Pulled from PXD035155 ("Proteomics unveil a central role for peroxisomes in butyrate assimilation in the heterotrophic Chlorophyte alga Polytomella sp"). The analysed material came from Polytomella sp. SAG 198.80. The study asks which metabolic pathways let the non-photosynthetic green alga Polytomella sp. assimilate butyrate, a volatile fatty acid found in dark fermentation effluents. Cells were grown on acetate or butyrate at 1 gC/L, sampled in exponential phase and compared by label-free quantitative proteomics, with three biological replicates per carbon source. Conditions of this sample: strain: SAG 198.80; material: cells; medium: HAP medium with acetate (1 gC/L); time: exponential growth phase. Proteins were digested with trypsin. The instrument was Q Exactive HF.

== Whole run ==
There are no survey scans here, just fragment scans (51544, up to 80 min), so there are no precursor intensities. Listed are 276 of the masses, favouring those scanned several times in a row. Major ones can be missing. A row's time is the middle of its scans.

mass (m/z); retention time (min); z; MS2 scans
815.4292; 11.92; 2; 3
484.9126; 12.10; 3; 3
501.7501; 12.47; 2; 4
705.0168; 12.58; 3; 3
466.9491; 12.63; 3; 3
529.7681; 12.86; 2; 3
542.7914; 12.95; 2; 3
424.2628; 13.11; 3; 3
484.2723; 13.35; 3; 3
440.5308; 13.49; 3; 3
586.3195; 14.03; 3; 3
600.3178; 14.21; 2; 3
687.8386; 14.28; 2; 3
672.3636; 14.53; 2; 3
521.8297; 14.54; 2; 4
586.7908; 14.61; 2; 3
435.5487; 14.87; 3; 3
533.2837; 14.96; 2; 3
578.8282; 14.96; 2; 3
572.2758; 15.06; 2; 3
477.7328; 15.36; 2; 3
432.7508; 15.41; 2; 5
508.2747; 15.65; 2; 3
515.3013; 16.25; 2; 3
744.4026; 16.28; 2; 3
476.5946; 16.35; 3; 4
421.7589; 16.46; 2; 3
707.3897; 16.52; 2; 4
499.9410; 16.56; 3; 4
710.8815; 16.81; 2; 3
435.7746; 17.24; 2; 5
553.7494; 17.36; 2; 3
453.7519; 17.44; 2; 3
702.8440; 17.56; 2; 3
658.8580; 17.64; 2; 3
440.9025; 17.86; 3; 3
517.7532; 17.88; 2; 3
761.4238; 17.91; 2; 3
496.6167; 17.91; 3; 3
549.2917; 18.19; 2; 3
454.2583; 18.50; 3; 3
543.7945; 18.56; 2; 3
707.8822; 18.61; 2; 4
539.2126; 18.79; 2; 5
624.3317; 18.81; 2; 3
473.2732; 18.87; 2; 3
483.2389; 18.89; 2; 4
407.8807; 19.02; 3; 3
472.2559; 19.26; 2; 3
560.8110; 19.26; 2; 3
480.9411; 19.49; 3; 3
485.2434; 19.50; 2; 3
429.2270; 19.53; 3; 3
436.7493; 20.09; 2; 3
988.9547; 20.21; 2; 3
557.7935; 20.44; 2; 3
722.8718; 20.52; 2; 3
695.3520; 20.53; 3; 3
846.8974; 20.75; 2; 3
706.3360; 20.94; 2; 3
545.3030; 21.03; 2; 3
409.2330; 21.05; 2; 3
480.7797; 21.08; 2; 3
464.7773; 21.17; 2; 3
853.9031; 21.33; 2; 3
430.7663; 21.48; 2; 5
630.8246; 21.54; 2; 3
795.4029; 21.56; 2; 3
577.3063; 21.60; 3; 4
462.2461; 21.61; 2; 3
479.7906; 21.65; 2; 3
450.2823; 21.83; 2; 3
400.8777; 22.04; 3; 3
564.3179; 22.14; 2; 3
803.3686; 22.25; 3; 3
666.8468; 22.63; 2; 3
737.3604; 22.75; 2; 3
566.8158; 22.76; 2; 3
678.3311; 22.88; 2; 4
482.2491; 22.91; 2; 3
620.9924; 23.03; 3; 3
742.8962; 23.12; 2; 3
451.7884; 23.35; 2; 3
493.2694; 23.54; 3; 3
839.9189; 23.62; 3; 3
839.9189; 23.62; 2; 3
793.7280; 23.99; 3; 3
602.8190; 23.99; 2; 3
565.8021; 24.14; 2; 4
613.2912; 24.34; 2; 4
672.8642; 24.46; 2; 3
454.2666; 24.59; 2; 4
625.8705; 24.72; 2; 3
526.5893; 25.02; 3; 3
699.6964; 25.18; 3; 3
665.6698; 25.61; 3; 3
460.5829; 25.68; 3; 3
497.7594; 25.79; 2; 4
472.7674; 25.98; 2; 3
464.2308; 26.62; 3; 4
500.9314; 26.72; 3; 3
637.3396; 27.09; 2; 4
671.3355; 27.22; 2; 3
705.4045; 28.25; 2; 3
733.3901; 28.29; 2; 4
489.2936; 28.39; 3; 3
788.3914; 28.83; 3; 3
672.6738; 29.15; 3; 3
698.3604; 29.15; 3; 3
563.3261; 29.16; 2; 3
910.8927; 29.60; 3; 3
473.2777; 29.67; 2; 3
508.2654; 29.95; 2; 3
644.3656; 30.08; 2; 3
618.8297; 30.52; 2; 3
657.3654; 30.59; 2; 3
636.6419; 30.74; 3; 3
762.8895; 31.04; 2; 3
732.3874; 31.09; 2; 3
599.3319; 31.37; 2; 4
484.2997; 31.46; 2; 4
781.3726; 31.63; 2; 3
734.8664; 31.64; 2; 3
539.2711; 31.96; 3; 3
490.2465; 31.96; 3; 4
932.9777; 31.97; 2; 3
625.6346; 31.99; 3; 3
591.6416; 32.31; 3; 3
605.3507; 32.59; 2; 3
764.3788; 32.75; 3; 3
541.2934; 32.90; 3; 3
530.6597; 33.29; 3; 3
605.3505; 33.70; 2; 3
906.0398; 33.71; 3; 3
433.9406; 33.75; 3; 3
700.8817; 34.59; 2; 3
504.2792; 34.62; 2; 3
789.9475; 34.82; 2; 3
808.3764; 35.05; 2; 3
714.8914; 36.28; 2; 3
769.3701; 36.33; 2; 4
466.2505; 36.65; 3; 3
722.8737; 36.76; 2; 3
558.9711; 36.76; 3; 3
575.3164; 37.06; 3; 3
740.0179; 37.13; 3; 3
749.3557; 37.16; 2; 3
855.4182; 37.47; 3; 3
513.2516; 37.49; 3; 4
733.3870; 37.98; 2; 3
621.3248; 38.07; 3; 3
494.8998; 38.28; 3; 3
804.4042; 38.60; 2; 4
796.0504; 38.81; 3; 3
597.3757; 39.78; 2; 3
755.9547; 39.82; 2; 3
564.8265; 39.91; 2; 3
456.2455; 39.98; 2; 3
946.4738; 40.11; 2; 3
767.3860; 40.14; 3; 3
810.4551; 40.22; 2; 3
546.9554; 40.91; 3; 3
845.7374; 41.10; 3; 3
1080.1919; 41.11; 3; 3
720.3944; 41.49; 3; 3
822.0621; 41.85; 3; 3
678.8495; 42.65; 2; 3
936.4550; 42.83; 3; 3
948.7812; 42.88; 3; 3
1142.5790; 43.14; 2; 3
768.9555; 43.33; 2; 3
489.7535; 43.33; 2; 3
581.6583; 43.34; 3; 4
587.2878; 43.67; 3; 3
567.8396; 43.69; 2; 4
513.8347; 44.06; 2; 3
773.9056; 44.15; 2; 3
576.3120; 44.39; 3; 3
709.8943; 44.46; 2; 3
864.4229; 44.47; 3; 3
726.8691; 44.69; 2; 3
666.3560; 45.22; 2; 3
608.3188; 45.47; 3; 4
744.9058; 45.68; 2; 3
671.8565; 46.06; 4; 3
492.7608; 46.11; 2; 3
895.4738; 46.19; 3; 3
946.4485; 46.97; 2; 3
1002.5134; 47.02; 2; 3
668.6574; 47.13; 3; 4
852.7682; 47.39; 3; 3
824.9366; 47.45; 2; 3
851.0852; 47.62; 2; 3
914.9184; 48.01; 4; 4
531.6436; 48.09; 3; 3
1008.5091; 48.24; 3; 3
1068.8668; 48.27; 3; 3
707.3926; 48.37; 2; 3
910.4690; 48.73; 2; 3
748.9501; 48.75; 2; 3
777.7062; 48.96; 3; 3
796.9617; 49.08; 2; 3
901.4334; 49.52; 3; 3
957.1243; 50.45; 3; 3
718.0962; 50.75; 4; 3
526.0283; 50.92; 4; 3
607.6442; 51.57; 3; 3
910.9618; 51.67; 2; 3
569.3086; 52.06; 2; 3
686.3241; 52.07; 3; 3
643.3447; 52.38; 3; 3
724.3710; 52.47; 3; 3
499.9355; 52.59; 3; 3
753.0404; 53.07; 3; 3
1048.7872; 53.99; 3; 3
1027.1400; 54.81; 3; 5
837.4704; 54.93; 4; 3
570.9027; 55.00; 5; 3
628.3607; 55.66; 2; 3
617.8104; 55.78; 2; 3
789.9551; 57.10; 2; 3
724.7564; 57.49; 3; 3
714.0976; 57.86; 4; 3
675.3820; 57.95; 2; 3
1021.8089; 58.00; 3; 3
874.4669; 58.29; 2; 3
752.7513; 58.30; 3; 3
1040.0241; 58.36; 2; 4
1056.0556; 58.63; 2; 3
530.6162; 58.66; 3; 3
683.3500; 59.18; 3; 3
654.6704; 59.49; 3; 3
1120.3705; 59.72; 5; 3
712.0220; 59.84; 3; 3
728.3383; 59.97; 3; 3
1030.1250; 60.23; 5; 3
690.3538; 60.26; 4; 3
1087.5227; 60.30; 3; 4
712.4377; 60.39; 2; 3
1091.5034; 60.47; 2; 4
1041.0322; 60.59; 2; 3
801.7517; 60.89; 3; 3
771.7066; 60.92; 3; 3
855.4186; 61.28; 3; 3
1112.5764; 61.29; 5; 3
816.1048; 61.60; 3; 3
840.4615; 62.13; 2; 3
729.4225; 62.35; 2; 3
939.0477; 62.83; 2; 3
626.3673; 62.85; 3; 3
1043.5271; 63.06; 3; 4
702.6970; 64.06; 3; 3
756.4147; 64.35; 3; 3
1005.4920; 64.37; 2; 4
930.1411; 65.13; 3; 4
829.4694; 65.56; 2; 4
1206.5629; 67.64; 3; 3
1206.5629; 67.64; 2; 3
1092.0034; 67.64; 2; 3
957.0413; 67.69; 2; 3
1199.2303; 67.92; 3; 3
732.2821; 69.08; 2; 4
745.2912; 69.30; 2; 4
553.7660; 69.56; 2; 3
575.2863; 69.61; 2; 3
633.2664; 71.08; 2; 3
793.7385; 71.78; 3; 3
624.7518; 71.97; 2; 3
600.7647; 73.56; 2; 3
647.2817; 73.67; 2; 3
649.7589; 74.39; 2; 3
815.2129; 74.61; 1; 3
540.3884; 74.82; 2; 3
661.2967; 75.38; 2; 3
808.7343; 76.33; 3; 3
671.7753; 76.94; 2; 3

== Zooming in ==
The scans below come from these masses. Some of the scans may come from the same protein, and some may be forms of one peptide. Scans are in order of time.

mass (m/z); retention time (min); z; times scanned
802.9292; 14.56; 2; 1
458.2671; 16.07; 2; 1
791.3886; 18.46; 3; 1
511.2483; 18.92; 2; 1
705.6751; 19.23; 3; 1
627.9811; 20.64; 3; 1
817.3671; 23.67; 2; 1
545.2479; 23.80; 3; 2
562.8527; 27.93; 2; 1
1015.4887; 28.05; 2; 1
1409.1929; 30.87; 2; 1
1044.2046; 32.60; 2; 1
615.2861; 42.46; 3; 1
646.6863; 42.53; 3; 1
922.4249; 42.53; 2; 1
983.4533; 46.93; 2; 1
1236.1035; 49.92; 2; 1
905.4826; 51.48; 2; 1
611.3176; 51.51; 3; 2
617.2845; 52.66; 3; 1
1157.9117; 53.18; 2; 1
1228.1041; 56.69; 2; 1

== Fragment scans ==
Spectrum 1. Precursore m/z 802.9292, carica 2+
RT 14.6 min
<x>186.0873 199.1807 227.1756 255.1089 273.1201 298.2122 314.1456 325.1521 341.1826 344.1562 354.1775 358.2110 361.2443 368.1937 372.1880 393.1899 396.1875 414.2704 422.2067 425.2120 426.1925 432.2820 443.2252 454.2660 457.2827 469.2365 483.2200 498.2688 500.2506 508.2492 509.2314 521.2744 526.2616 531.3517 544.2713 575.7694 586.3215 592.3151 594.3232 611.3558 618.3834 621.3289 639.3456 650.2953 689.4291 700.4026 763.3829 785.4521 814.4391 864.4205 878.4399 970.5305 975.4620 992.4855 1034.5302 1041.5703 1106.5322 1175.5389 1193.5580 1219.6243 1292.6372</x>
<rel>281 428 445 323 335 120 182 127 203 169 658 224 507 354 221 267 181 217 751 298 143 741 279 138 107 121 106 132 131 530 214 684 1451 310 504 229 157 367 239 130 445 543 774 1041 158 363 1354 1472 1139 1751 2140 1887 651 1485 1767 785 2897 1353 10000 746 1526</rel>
Fragment ions: 422.2067 y3 | 521.2744 y4 | 878.4399 y8 | 1034.5302 y10 | 227.1756 b2 | 298.2122 b3 | 358.2110 y3-CH4SO | 700.4026 y7-CH4SO | 814.4391 y8-CH4SO | 970.5305 y10-CH4SO | 1041.5703 y11-CH4SO | 199.1807 a2
Top candidate: LIASNAGVNGSVVM[Oxidation]QK via the M+1 peak (confidence 90%)

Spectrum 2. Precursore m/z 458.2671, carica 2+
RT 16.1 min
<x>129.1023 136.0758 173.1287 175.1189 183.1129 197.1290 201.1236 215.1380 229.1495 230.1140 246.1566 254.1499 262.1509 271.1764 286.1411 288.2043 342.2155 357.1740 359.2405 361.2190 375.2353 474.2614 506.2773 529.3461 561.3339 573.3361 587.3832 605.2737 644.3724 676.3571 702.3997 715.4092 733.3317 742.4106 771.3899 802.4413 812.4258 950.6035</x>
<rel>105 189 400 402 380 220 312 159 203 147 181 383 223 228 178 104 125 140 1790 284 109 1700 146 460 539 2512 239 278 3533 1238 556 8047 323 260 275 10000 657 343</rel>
Fragment ions: 175.1189 y1 | 288.2043 y2 | 359.2405 y3 | 573.3361 y5 | 644.3724 y6 | 715.4092 y7 | 802.4413 y8 | 201.1236 b2 | 271.1764 y2-NH3 | 342.2155 y3-NH3 | 183.1129 b2-H2O | 254.1499 b3-H2O | 173.1287 a2 | 230.1140 int SAA | 286.1411 int AVD | 357.1740 int AAVD
Top candidate: LSAAVDAIR (confidence 99%)

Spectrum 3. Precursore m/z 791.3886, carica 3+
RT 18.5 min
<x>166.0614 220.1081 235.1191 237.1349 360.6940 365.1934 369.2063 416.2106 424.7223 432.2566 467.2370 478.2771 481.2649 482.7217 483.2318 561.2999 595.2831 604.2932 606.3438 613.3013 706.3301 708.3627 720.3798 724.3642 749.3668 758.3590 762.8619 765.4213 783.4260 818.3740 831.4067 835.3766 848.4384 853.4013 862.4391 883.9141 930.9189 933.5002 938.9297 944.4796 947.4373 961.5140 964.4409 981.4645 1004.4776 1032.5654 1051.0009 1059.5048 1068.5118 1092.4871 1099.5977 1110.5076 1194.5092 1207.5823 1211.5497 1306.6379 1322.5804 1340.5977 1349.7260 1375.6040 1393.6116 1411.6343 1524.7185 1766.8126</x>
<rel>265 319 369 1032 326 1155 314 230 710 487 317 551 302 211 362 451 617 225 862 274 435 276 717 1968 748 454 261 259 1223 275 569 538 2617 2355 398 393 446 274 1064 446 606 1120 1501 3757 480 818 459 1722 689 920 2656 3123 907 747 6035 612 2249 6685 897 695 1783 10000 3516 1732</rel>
Fragment ions: 432.2566 y3 | 561.2999 y4 | 724.3642 y5 | 853.4013 y6 | 981.4645 y7 | 1110.5076 y8 | 1211.5497 y9 | 1340.5977 y10 | 1411.6343 y11 | 1524.7185 y12 | 762.8619 y12++ | 1766.8126 y14 | 883.9141 y14++ | 1004.4776 y16++ | 1068.5118 y17++ | 237.1349 b2 | 365.1934 b3 | 478.2771 b4 | 720.3798 b6 | 360.6940 b6++ | 848.4384 b7 | 424.7223 b7++ | 961.5140 b8 | 481.2649 b8++ | 1032.5654 b9 | 964.4409 y7-NH3 | 482.7217 y7-NH3++ | 1092.4871 y8-H2O | 1322.5804 y10-H2O | 818.3740 y13-NH3++ | 938.9297 y15-H2O++ | 1059.5048 y17-H2O++ | 831.4067 b7-NH3 | 416.2106 b7-NH3++
Top candidate: VHQIQNQLAETEQEYEREK (confidence 99%)

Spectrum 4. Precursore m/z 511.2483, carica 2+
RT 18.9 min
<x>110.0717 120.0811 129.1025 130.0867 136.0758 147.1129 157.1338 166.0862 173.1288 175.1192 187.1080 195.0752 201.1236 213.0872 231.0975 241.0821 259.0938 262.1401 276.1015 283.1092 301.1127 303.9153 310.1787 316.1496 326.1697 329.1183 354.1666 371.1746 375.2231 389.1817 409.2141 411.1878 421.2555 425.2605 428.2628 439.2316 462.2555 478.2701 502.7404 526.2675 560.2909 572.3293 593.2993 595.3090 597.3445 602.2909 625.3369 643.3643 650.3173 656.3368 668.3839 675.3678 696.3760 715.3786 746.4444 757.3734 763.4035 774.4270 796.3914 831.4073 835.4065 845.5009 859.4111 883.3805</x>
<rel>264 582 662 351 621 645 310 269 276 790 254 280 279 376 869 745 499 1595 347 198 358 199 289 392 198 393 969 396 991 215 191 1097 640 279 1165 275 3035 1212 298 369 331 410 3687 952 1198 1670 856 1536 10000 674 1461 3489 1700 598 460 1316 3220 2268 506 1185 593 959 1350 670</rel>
Fragment ions: 147.1129 y1 | 262.1401 y2 | 375.2231 y3 | 462.2555 y4 | 593.2993 y5 | 650.3173 y6 | 763.4035 y7 | 259.0938 b2 | 129.1025 y1-H2O | 130.0867 y1-NH3 | 241.0821 b2-H2O | 354.1666 b3-H2O | 411.1878 b4-H2O | 231.0975 a2 | 502.7404 precursor-NH3++ | 173.1288 int SL-CO | 201.1236 int SL | 276.1015 int GMS | 316.1496 int SLD
Top candidate: EELGMSLDK (confidence 99%)
Likely co-fragmented peptide: ERAELGASIYYTR (3+), giving 175.1192 y1 | 439.2316 y3 | 602.2909 y4 | 656.3368 b6 | 715.3786 y5

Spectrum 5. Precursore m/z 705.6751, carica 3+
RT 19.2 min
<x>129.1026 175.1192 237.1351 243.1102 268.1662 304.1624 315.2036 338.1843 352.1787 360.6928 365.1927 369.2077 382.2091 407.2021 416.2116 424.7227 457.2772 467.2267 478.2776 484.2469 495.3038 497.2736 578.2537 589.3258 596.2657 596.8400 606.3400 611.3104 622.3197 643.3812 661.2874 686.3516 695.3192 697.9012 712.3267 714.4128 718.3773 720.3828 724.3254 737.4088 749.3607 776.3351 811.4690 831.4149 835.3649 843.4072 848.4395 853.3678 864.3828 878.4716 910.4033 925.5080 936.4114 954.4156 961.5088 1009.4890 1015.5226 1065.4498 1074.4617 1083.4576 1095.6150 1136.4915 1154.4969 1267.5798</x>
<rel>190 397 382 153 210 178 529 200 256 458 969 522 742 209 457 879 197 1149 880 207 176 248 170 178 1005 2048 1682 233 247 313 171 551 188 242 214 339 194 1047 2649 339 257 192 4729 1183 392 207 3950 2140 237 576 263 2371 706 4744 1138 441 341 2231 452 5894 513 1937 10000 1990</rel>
Against scan 3, this peptide measures about 257.14 Da lighter. Recurring here: that scan's b2, b3, b4, b6, b6++, b7 and b7++. Shifted by that mass: scan 3's y3 to 175.1192 (y1 here), y4 to 304.1624 (y2 here), y5 to 467.2267 (y3 here), y6 to 596.2657 (y4 here), y7 to 724.3254 (y5 here).
Fragment ions: 175.1192 y1 | 304.1624 y2 | 467.2267 y3 | 596.2657 y4 | 724.3254 y5 | 853.3678 y6 | 954.4156 y7 | 1083.4576 y8 | 1154.4969 y9 | 1267.5798 y10 | 237.1351 b2 | 365.1927 b3 | 478.2776 b4 | 606.3400 b5 | 720.3828 b6 | 360.6928 b6++ | 848.4395 b7 | 424.7227 b7++ | 578.2537 y4-H2O | 835.3649 y6-H2O | 936.4114 y7-H2O | 1065.4498 y8-H2O | 1136.4915 y9-H2O | 352.1787 b6-NH3++ | 831.4149 b7-NH3 | 416.2116 b7-NH3++ | 1015.5226 b9-NH3 | 243.1102 int QN
Top candidate: VHQIQNQLAETEQEYER (confidence 99%)

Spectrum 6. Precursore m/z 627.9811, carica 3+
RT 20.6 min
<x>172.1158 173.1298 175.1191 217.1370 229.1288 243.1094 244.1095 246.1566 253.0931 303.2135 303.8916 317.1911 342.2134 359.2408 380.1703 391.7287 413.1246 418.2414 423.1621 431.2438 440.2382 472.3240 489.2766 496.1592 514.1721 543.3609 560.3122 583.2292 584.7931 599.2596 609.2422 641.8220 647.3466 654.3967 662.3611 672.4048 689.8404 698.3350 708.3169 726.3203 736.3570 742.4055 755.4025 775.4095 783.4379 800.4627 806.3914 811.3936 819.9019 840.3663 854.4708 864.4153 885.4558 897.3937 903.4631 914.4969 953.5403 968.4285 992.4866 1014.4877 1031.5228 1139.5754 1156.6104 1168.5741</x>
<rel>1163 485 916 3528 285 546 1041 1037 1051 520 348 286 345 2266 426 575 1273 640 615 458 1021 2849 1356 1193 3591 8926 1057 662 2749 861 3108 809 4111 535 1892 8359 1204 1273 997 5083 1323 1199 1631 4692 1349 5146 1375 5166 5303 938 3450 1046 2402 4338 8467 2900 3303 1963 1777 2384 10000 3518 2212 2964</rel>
Fragment ions: 175.1191 y1 | 246.1566 y2 | 359.2408 y3 | 472.3240 y4 | 543.3609 y5 | 672.4048 y6 | 800.4627 y7 | 1156.6104 y12 | 253.0931 b2 | 413.1246 b3 | 514.1721 b4 | 726.3203 b6 | 840.3663 b8 | 897.3937 b9 | 968.4285 b10 | 229.1288 y2-NH3 | 342.2134 y3-NH3 | 654.3967 y6-H2O | 783.4379 y7-NH3 | 391.7287 y7-H2O++ | 1139.5754 y12-NH3 | 496.1592 b4-H2O | 609.2422 b5-H2O | 708.3169 b6-H2O | 243.1094 int NQ
Top candidate: DHC[Carbamidomethyl]TLVGGGANQEAILAR (confidence 99%)

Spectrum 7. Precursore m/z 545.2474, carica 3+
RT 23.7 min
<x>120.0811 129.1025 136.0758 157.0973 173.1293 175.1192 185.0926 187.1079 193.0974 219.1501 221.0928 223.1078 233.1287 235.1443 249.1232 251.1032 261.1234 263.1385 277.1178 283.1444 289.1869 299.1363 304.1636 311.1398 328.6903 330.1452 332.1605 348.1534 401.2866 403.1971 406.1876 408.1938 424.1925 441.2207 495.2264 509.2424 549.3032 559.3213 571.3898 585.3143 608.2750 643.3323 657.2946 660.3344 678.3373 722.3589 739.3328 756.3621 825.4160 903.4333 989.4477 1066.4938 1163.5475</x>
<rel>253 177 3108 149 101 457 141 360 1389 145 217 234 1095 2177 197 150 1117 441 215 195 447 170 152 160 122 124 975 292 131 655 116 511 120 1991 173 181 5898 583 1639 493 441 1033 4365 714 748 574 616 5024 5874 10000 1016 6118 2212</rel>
Fragment ions: 175.1192 y1 | 304.1636 y2 | 441.2207 y3 | 657.2946 y5 | 756.3621 y6 | 903.4333 y7 | 1066.4938 y8 | 1163.5475 y9 | 221.0928 b2 | 424.1925 y3-NH3 | 739.3328 y6-NH3 | 193.0974 a2 | 157.0973 int SP-CO | 185.0926 int SP | 223.1078 int YS-CO | 233.1287 int PY-CO | 251.1032 int YS | 261.1234 int PY | 283.1444 int YF-CO | 311.1398 int YF | 330.1452 int YSP-H2O | 348.1534 int YSP | 408.1938 int PYF | 495.2264 int SPYF | 120.0811 imm(F) | 136.0758 imm(Y)
Top candidate: GYYSPYFVTDHER (confidence 99%)

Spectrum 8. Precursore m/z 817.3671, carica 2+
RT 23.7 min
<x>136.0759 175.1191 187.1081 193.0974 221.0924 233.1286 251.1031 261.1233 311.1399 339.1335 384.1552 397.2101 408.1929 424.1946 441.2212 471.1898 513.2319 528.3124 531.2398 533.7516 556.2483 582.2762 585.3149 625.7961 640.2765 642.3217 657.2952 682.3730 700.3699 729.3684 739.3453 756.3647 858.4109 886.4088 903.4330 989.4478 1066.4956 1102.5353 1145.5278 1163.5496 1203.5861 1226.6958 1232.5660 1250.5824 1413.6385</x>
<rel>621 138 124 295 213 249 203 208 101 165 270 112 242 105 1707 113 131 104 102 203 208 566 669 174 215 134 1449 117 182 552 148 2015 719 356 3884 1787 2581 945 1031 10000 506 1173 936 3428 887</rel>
Same neutral mass as scan 7, at another charge and at about the same time. Shared peaks include scan 7's b2, y1, y3, y5, y6, y7, y8 and y9.
Fragment ions: 175.1191 y1 | 441.2212 y3 | 556.2483 y4 | 657.2952 y5 | 756.3647 y6 | 903.4330 y7 | 1066.4956 y8 | 533.7516 y8++ | 1163.5496 y9 | 582.2762 y9++ | 1250.5824 y10 | 625.7961 y10++ | 1413.6385 y11 | 221.0924 b2 | 384.1552 b3 | 471.1898 b4 | 424.1946 y3-NH3 | 739.3453 y6-NH3 | 886.4088 y7-NH3 | 1232.5660 y10-H2O | 193.0974 a2 | 233.1286 int PY-CO | 251.1031 int YS | 261.1233 int PY | 311.1399 int YF | 408.1929 int PYF | 136.0759 imm(Y)
Top candidate: GYYSPYFVTDHER (confidence 99%)

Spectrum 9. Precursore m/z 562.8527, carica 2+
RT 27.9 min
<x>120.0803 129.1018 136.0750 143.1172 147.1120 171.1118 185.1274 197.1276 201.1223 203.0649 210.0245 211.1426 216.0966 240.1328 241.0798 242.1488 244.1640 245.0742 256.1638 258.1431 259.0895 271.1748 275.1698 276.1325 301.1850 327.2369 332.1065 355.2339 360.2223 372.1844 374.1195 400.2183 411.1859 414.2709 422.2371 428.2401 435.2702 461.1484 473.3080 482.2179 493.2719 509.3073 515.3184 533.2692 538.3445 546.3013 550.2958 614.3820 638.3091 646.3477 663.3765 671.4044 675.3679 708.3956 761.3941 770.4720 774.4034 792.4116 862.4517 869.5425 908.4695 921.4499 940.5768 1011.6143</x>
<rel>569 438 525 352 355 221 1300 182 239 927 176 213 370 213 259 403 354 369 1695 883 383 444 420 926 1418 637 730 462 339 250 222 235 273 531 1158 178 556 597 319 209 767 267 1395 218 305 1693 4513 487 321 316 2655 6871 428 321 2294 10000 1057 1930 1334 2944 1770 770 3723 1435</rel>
Fragment ions: 147.1120 y1 | 244.1640 y2 | 301.1850 y3 | 414.2709 y4 | 515.3184 y5 | 614.3820 y6 | 671.4044 y7 | 770.4720 y8 | 869.5425 y9 | 435.2702 y9++ | 940.5768 y10 | 1011.6143 y11 | 185.1274 b2 | 256.1638 b3 | 355.2339 b4 | 129.1018 y1-H2O | 327.2369 a4 | 143.1172 int AV-CO | 171.1118 int AV | 201.1223 int VT | 240.1328 int GVT-H2O | 242.1488 int AAV | 258.1431 int GVT
Top candidate: LAAVVGVTIGPK (confidence 99%)

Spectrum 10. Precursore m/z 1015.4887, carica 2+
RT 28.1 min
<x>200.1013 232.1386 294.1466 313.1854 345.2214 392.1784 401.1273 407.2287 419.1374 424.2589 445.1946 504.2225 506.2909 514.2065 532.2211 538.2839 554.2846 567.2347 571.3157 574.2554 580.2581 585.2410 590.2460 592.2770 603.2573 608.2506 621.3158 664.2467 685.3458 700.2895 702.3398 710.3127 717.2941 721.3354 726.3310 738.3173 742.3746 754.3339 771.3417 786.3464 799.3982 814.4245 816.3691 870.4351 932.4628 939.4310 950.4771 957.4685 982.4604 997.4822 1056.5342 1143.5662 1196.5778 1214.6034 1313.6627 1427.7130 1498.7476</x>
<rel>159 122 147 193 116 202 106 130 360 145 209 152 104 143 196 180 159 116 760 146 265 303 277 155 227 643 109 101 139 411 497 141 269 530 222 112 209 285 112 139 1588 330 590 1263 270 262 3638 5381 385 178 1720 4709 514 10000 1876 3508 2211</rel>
Fragment ions: 232.1386 y2 | 345.2214 y3 | 571.3157 y5 | 742.3746 y7 | 799.3982 y8 | 870.4351 y9 | 957.4685 y10 | 1056.5342 y11 | 1143.5662 y12 | 1214.6034 y13 | 1313.6627 y14 | 1427.7130 y15 | 1498.7476 y16 | 419.1374 b4 | 532.2211 b5 | 603.2573 b6 | 717.2941 b7 | 816.3691 b8 | 554.2846 y5-NH3 | 401.1273 b4-H2O | 514.2065 b5-H2O | 585.2410 b6-H2O | 504.2225 a5
Top candidate: DSTDLANVASVSAGGNPEIGR (confidence 99%)

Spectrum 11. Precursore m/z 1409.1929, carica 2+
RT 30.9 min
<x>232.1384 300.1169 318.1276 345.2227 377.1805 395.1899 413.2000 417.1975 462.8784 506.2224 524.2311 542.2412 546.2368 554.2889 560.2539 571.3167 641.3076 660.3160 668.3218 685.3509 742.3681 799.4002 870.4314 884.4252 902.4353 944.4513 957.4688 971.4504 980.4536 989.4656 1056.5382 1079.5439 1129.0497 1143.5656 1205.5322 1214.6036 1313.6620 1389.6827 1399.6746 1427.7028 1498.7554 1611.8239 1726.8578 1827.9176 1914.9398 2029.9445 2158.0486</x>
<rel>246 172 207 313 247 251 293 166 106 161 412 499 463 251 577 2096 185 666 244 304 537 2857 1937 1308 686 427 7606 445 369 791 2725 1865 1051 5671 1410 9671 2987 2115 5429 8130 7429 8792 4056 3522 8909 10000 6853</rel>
Fragment ions: 232.1384 y2 | 345.2227 y3 | 571.3167 y5 | 685.3509 y6 | 742.3681 y7 | 799.4002 y8 | 870.4314 y9 | 957.4688 y10 | 1056.5382 y11 | 1143.5656 y12 | 1214.6036 y13 | 1313.6620 y14 | 1427.7028 y15 | 1498.7554 y16 | 1611.8239 y17 | 1726.8578 y18 | 1827.9176 y19 | 1914.9398 y20 | 2029.9445 y21 | 2158.0486 y22 | 1079.5439 y22++ | 1129.0497 y23++ | 560.2539 b5 | 902.4353 b8 | 989.4656 b9 | 1205.5322 b11 | 1389.6827 b13 | 554.2889 y5-NH3 | 668.3218 y6-NH3 | 413.2000 b4-H2O | 542.2412 b5-H2O | 641.3076 b6-H2O | 884.4252 b8-H2O | 971.4504 b9-H2O | 1399.6746 precursor-H2O++ | 300.1169 int STE-H2O | 318.1276 int STE | 417.1975 int STEV
Top candidate: EISTEVKDSTDLANVASVSAGGNPEIGR via the M+1 peak (confidence 99%)

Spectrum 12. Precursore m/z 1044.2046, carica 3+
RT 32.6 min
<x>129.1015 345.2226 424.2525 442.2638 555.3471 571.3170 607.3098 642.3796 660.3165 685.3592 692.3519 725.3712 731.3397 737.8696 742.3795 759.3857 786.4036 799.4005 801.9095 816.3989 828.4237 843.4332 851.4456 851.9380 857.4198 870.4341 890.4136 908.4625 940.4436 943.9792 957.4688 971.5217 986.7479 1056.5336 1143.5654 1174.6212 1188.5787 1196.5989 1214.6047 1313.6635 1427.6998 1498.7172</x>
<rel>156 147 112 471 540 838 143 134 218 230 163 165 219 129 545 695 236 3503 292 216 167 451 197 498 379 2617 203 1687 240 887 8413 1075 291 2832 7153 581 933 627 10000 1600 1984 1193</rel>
Fragment ions: 345.2226 y3 | 571.3170 y5 | 685.3592 y6 | 742.3795 y7 | 799.4005 y8 | 870.4341 y9 | 957.4688 y10 | 1056.5336 y11 | 1143.5654 y12 | 1214.6047 y13 | 1313.6635 y14 | 1427.6998 y15 | 442.2638 b4 | 555.3471 b5 | 642.3796 b6 | 971.5217 b9 | 759.3857 b14++ | 851.4456 b16++ | 908.4625 b17++ | 940.4436 y10-NH3 | 1196.5989 y13-H2O | 424.2525 b4-H2O
Top candidate: ALKEISTEVKDSTDLANVASVSAGGNPEIGR via the M+2 peak (confidence 99%)

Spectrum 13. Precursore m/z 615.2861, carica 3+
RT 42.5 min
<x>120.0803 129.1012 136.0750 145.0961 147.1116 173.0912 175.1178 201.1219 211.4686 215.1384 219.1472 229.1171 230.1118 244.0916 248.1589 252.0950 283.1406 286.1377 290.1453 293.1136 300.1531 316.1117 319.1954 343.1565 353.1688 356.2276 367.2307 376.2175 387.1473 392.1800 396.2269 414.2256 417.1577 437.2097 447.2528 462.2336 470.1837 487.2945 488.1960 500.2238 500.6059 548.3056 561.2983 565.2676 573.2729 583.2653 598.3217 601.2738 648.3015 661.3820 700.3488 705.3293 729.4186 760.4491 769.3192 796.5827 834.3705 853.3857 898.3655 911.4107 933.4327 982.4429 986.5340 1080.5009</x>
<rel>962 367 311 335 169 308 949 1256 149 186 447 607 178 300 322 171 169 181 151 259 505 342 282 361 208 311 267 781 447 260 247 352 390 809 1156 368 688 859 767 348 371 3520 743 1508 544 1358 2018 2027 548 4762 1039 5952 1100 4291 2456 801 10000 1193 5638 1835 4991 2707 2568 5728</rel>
Fragment ions: 175.1178 y1 | 290.1453 y2 | 437.2097 y3 | 565.2676 y4 | 283.1406 y4++ | 769.3192 y6 | 898.3655 y7 | 173.0912 b2 | 417.1577 b4 | 488.1960 b5 | 601.2738 b6 | 700.3488 b7 | 648.3015 y5-CH4SO | 705.3293 y6-CH4SO | 834.3705 y7-CH4SO | 933.4327 y8-CH4SO | 1080.5009 y9-CH4SO | 470.1837 b5-H2O | 583.2653 b6-H2O | 145.0961 a2 | 286.1377 int VEG | 300.1531 int DAL | 316.1117 int AED | 387.1473 int AEDA | 120.0803 imm(F)
Top candidate: TAEDALVFVEGM[Oxidation]QFDR (confidence 99%)
Likely co-fragmented peptide: DIYEKFDAVVLTAGATK (3+), giving 147.1116 y1 | 229.1171 b2 | 248.1589 y2 | 319.1954 y3 | 376.2175 y4 | 392.1800 b3 | 447.2528 y5 | 661.3820 y7 | 760.4491 y8 | 911.4107 b7 | 982.4429 b8

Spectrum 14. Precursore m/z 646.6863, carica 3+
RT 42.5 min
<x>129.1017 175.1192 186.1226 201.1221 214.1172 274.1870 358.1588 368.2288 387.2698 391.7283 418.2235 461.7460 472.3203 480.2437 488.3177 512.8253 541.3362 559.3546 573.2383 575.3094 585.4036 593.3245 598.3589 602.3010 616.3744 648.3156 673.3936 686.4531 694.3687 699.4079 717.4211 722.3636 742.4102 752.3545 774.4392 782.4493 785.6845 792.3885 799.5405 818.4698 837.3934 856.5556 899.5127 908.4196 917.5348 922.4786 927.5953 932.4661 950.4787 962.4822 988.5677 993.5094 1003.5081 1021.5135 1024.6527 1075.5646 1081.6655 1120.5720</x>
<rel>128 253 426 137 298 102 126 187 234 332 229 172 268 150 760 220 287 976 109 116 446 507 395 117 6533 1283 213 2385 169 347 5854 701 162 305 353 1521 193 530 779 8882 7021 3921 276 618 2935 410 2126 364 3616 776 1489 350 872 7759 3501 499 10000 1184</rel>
Fragment ions: 175.1192 y1 | 274.1870 y2 | 387.2698 y3 | 488.3177 y4 | 559.3546 y5 | 616.3744 y6 | 717.4211 y7 | 818.4698 y8 | 917.5348 y9 | 988.5677 y10 | 480.2437 b4 | 593.3245 b5 | 722.3636 b6 | 837.3934 b7 | 950.4787 b8 | 1021.5135 b9 | 1120.5720 b10 | 541.3362 y5-H2O | 598.3589 y6-H2O | 699.4079 y7-H2O | 575.3094 b5-H2O | 932.4661 b8-H2O | 1003.5081 b9-H2O | 694.3687 a6 | 922.4786 a8 | 201.1221 int VT | 358.1588 int LED
Top candidate: KTSYLEDIAVTTGATLVR (confidence 99%)

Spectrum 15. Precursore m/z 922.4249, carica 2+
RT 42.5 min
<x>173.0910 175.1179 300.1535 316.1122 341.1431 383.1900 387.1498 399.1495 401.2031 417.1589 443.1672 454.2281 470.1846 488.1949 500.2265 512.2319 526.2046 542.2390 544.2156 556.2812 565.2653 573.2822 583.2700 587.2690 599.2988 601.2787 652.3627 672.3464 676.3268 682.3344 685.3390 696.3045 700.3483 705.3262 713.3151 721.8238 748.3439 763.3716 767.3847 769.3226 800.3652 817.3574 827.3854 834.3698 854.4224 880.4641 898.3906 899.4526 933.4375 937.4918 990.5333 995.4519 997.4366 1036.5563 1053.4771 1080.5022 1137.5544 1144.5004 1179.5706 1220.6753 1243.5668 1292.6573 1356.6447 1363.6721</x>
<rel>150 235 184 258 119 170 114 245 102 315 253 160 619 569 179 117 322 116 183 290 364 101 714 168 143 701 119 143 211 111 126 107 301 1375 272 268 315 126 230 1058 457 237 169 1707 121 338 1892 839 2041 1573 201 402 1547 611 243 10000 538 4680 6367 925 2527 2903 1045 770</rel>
Same neutral mass as scan 13, in a different charge state and at about the same time. Shared peaks include that scan's b2, b4, b5, b6, b7, y1, y4 and y6.
Fragment ions: 175.1179 y1 | 565.2653 y4 | 769.3226 y6 | 997.4366 y8 | 1144.5004 y9 | 1243.5668 y10 | 1356.6447 y11 | 173.0910 b2 | 417.1589 b4 | 488.1949 b5 | 601.2787 b6 | 700.3483 b7 | 705.3262 y6-CH4SO | 834.3698 y7-CH4SO | 933.4375 y8-CH4SO | 1080.5022 y9-CH4SO | 1179.5706 y10-CH4SO | 1292.6573 y11-CH4SO | 399.1495 b4-H2O | 470.1846 b5-H2O | 583.2700 b6-H2O | 682.3344 b7-H2O | 573.2822 a6 | 672.3464 a7 | 300.1535 int DAL | 316.1122 int AED | 387.1498 int AEDA
Top candidate: TAEDALVFVEGM[Oxidation]QFDR (confidence 99%)

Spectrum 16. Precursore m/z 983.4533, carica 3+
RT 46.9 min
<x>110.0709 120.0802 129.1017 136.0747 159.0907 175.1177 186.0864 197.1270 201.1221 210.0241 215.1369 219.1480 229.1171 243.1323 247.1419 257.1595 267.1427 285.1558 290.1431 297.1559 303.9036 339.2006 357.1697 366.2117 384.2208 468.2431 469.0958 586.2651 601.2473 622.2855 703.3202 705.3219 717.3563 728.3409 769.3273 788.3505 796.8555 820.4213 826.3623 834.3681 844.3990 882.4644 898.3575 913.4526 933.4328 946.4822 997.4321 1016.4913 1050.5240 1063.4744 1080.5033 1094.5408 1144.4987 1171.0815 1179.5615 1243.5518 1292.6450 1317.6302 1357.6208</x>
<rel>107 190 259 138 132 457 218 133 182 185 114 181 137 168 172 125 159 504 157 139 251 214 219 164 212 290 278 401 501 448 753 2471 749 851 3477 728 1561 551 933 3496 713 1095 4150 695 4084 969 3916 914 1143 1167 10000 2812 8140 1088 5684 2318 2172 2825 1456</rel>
Compared with scan 13, the neutral mass is about 1104.50 Da heavier. Recurring here: scan 13's y1, y2, y6 and y7.
Fragment ions: 175.1177 y1 | 290.1431 y2 | 769.3273 y6 | 898.3575 y7 | 997.4321 y8 | 1144.4987 y9 | 1243.5518 y10 | 622.2855 y10++ | 186.0864 b2 | 285.1558 b3 | 384.2208 b4 | 796.8555 b15++ | 705.3219 y6-CH4SO | 834.3681 y7-CH4SO | 933.4328 y8-CH4SO | 1080.5033 y9-CH4SO | 1179.5615 y10-CH4SO | 1292.6450 y11-CH4SO | 267.1427 b3-H2O | 366.2117 b4-H2O | 468.2431 b5-NH3 | 788.3505 b15-NH3++ | 844.3990 b16-H2O++ | 257.1595 a3 | 120.0802 imm(F)
Top candidate: QGVVTM[Oxidation]EESKTAEDALVFVEGM[Oxidation]QFDR (confidence 90%)

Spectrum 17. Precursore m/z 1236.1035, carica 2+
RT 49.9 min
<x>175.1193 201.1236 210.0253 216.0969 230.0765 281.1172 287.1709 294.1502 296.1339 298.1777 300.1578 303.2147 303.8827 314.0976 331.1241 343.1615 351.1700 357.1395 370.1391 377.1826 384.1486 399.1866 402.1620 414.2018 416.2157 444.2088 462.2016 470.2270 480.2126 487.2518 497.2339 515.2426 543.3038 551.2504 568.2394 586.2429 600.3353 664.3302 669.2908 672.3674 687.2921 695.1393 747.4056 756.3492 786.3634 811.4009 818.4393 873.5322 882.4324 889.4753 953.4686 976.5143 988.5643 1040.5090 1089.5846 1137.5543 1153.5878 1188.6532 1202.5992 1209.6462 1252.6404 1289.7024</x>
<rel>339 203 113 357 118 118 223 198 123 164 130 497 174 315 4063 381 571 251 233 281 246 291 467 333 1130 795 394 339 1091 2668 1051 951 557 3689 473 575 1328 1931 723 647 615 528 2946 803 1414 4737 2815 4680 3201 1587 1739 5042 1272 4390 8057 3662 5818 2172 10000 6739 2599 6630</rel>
Fragment ions: 294.1502 y2 | 351.1700 y3 | 480.2126 y4 | 551.2504 y5 | 664.3302 y6 | 811.4009 y7 | 882.4324 y8 | 953.4686 y9 | 1040.5090 y10 | 1153.5878 y11 | 1252.6404 y12 | 216.0969 b2 | 331.1241 b3 | 444.2088 b4 | 515.2426 b5 | 687.2921 b7 | 287.1709 y3-CH4SO | 462.2016 y4-H2O | 600.3353 y6-CH4SO | 747.4056 y7-CH4SO | 818.4393 y8-CH4SO | 889.4753 y9-CH4SO | 1089.5846 y11-CH4SO | 1188.6532 y12-CH4SO | 1289.7024 y13-CH4SO | 314.0976 b3-NH3 | 497.2339 b5-H2O | 669.2908 b7-H2O | 416.2157 a4 | 487.2518 a5 | 230.0765 int GDG | 343.1615 int NDL | 377.1826 int SAAF
Top candidate: TNDLAGDGTTTATVLSAAFIAEGM[Oxidation]K (confidence 99%)

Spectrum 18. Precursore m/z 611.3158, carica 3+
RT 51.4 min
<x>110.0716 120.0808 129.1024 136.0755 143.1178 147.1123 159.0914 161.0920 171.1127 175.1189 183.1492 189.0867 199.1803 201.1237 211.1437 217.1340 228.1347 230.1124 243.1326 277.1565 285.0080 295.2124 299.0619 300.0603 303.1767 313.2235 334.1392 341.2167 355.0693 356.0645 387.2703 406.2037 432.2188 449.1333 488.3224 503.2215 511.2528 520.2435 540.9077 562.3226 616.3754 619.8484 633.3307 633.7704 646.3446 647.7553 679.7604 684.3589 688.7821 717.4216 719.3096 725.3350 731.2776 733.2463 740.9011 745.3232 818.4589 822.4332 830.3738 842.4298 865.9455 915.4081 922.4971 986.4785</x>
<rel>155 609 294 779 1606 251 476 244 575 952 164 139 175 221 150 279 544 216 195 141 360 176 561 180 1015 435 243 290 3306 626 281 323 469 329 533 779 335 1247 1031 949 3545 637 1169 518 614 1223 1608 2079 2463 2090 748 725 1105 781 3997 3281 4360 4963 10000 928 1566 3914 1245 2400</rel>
Compared with scan 14, this peptide measures about 106.11 Da lighter. The peaks in common include that scan's y1, y3, y4, y6, y7 and y8. Moved by the same mass: scan 14's b7 to 731.2776 (b6 here), b9 to 915.4081 (b8 here).
Fragment ions: 175.1189 y1 | 387.2703 y3 | 488.3224 y4 | 616.3754 y6 | 717.4216 y7 | 818.4589 y8 | 619.8484 y12++ | 684.3589 y13++ | 740.9011 y14++ | 822.4332 y15++ | 865.9455 y16++ | 189.0867 b2 | 731.2776 b6 | 915.4081 b8 | 334.1392 b3-H2O | 161.0920 a2 | 143.1178 int AV-CO | 171.1127 int AV | 201.1237 int VT | 230.1124 int TGA | 243.1326 int LE | 277.1565 int YL | 136.0755 imm(Y)
Top candidate: TSYLEDIAVTTGATLVR with a sodium ion in place of a proton (+21.982 Da); the site is not settled (confidence 90%)

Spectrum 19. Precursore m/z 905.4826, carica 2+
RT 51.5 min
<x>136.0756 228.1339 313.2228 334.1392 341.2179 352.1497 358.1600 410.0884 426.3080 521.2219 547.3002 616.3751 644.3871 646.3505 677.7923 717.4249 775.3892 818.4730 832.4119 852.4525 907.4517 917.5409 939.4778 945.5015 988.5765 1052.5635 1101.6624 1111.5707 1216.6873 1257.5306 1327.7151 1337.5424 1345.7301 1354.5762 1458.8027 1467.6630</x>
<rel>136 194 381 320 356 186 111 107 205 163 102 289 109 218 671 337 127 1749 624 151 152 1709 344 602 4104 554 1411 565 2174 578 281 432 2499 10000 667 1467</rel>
Compared with scan 18, this peptide measures about 21.97 Da lighter. Recurring here: scan 18's y6, y7 and y8.
Fragment ions: 616.3751 y6 | 717.4249 y7 | 818.4730 y8 | 917.5409 y9 | 988.5765 y10 | 1101.6624 y11 | 1216.6873 y12 | 1345.7301 y13 | 1458.8027 y14 | 352.1497 b3 | 1327.7151 y13-H2O | 334.1392 b3-H2O | 358.1600 int LED | 521.2219 int YLED | 136.0756 imm(Y)
Top candidate: TSYLEDIAVTTGATLVR (confidence 99%)

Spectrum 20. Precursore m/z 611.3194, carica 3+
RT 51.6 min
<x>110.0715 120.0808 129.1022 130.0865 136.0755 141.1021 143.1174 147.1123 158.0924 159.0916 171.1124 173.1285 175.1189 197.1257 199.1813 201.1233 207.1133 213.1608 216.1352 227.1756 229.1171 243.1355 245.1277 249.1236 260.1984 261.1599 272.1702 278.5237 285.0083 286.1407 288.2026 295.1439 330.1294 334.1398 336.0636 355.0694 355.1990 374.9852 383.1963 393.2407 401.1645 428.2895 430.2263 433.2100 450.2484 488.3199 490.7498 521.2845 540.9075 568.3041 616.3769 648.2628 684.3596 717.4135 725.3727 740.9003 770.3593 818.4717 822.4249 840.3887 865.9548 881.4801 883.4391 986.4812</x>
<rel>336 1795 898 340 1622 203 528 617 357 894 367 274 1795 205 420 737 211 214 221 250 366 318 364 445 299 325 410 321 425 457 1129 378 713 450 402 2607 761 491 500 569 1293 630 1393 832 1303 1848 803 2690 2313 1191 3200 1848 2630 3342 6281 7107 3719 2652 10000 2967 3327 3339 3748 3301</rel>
The same precursor as scan 18 and at about the same time. A modification may sit on another residue here, which would move the fragments between the two sites. Recurring here: scan 18's y1, y4, y6, y8, y13++, y14++, y15++ and y16++.
Fragment ions: 175.1189 y1 | 488.3199 y4 | 616.3769 y6 | 818.4717 y8 | 684.3596 y13++ | 740.9003 y14++ | 822.4249 y15++ | 865.9548 y16++ | 158.0924 y1-NH3 | 334.1398 b3-H2O | 143.1174 int AV-CO | 171.1124 int AV | 173.1285 int VT-CO | 201.1233 int VT | 213.1608 int LV | 229.1171 int DI | 136.0755 imm(Y)
Top candidate: TSYLEDIAVTTGATLVR with a sodium ion in place of a proton (+21.982 Da); the site is not settled (confidence 90%)

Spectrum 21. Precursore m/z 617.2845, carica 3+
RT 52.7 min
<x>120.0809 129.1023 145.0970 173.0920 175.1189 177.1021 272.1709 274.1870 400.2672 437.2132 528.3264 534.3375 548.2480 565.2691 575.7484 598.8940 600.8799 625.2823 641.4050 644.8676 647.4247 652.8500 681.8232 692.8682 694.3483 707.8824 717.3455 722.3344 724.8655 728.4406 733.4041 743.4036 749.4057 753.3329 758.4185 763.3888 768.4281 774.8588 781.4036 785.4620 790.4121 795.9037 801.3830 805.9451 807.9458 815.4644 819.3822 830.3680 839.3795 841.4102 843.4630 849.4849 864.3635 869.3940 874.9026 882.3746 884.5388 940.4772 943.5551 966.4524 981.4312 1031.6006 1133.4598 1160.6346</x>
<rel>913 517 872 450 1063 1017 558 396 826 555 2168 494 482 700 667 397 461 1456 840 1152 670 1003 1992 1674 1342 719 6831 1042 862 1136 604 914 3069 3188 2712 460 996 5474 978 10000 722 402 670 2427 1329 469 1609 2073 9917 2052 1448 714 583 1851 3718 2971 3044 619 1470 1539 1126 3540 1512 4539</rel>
Fragment ions: -
Top candidate: unassigned

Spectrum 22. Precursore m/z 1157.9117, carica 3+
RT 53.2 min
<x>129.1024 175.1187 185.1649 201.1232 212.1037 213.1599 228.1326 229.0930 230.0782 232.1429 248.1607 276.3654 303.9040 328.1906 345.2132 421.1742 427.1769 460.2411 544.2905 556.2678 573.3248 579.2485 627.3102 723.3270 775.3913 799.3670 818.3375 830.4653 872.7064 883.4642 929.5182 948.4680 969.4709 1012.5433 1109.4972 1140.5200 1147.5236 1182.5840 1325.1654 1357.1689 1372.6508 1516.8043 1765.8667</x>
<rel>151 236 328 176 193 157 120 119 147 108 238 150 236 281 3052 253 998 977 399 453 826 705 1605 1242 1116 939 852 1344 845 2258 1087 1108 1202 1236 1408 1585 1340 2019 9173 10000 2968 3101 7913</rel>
Fragment ions: 248.1607 y2 | 345.2132 y3 | 460.2411 y4 | 573.3248 y5 | 830.4653 y8 | 929.5182 y9 | 883.4642 y16++ | 1357.1689 y25++ | 213.1599 b2 | 328.1906 b3 | 556.2678 b5 | 969.4709 b9 | 129.1024 y1-H2O | 185.1649 a2
Top candidate: VLDNNTTPNFGYNAAIGKFEDLM[Oxidation]VSGIIDPTK via the M+1 peak (confidence 85%)

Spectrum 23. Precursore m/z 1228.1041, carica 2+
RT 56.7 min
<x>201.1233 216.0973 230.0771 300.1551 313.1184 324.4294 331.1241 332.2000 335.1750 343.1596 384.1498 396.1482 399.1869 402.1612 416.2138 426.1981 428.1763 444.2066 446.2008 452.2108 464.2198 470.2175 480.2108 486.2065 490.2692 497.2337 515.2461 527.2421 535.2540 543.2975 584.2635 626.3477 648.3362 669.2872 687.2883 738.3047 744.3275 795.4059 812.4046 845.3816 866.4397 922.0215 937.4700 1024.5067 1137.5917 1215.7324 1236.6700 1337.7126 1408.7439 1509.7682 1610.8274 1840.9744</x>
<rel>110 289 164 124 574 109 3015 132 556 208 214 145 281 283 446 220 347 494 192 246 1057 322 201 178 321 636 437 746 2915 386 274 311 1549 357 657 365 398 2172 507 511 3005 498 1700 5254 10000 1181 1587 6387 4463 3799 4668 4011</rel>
Against scan 17, this peptide measures about 16.00 Da lighter. The peaks in common include that scan's b2, b3, b4, b5 and b7. Moved by the same mass: that scan's y3 to 335.1750, y4 to 464.2198, y5 to 535.2540, y6 to 648.3362, y7 to 795.4059.
Fragment ions: 335.1750 y3 | 464.2198 y4 | 535.2540 y5 | 648.3362 y6 | 795.4059 y7 | 866.4397 y8 | 937.4700 y9 | 1024.5067 y10 | 1137.5917 y11 | 1236.6700 y12 | 1337.7126 y13 | 1408.7439 y14 | 1509.7682 y15 | 1610.8274 y16 | 216.0973 b2 | 331.1241 b3 | 444.2066 b4 | 515.2461 b5 | 687.2883 b7 | 744.3275 b8 | 446.2008 y4-H2O | 313.1184 b3-H2O | 426.1981 b4-H2O | 497.2337 b5-H2O | 669.2872 b7-H2O | 416.2138 a4 | 201.1233 int TV | 230.0771 int ND | 300.1551 int DLA | 343.1596 int NDL
Top candidate: TNDLAGDGTTTATVLSAAFIAEGMK (confidence 99%)

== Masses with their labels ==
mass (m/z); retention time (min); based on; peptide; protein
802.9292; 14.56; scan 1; LIASNAGVNGSVVM[Oxidation]QK via the M+1 peak; Uncharacterized protein (A0A7S0VJG3)
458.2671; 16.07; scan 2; LSAAVDAIR; Uncharacterized protein (A0A7S0VJG3)
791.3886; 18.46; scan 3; VHQIQNQLAETEQEYEREK; Uncharacterized protein (A0A7S0VJG3)
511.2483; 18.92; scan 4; EELGMSLDK; Uncharacterized protein (A0A7S0VJG3)
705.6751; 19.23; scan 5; VHQIQNQLAETEQEYER; Uncharacterized protein (A0A7S0VJG3)
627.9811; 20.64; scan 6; DHC[Carbamidomethyl]TLVGGGANQEAILAR; Uncharacterized protein (A0A7S0VJG3)
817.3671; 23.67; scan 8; GYYSPYFVTDHER; Uncharacterized protein (A0A7S0VJG3)
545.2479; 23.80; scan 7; GYYSPYFVTDHER; Uncharacterized protein (A0A7S0VJG3)
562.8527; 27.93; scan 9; LAAVVGVTIGPK; Uncharacterized protein (A0A7S0VJG3)
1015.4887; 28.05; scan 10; DSTDLANVASVSAGGNPEIGR; Uncharacterized protein (A0A7S0VJG3)
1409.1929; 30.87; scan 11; EISTEVKDSTDLANVASVSAGGNPEIGR via the M+1 peak; Uncharacterized protein (A0A7S0VJG3)
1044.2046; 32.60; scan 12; ALKEISTEVKDSTDLANVASVSAGGNPEIGR via the M+2 peak; Uncharacterized protein (A0A7S0VJG3)
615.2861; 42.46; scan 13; TAEDALVFVEGM[Oxidation]QFDR; Uncharacterized protein (A0A7S0VJG3)
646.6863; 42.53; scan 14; KTSYLEDIAVTTGATLVR; Uncharacterized protein (A0A7S0VJG3)
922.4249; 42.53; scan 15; TAEDALVFVEGM[Oxidation]QFDR; Uncharacterized protein (A0A7S0VJG3)
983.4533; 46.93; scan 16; QGVVTM[Oxidation]EESKTAEDALVFVEGM[Oxidation]QFDR; Uncharacterized protein (A0A7S0VJG3)
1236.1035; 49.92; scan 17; TNDLAGDGTTTATVLSAAFIAEGM[Oxidation]K; Uncharacterized protein (A0A7S0VJG3)
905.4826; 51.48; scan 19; TSYLEDIAVTTGATLVR; Uncharacterized protein (A0A7S0VJG3)
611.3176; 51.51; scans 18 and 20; TSYLEDIAVTTGATLVR with a sodium ion in place of a proton (+21.982 Da); the site is not settled; Uncharacterized protein (A0A7S0VJG3)
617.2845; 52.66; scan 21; unknown; -
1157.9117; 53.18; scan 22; VLDNNTTPNFGYNAAIGKFEDLM[Oxidation]VSGIIDPTK via the M+1 peak; Uncharacterized protein (A0A7S0VJG3)
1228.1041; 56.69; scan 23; TNDLAGDGTTTATVLSAAFIAEGMK; Uncharacterized protein (A0A7S0VJG3)

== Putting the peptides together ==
- Scans 1, 2, 3, 4, 5, 6, 7, 8, 9, 10, 11, 12, 13, 14, 15, 16, 17, 18, 19, 20, 22 and 23: 17 peptides of Uncharacterized protein (PPAR00522_LOCUS17685, A0A7S0VJG3, Polytomella parva). These scans cover residues 58-69, 116-140, 165-195, 207-245, 320-346, 363-399, 457-465 and 490-537 of its 585 residues.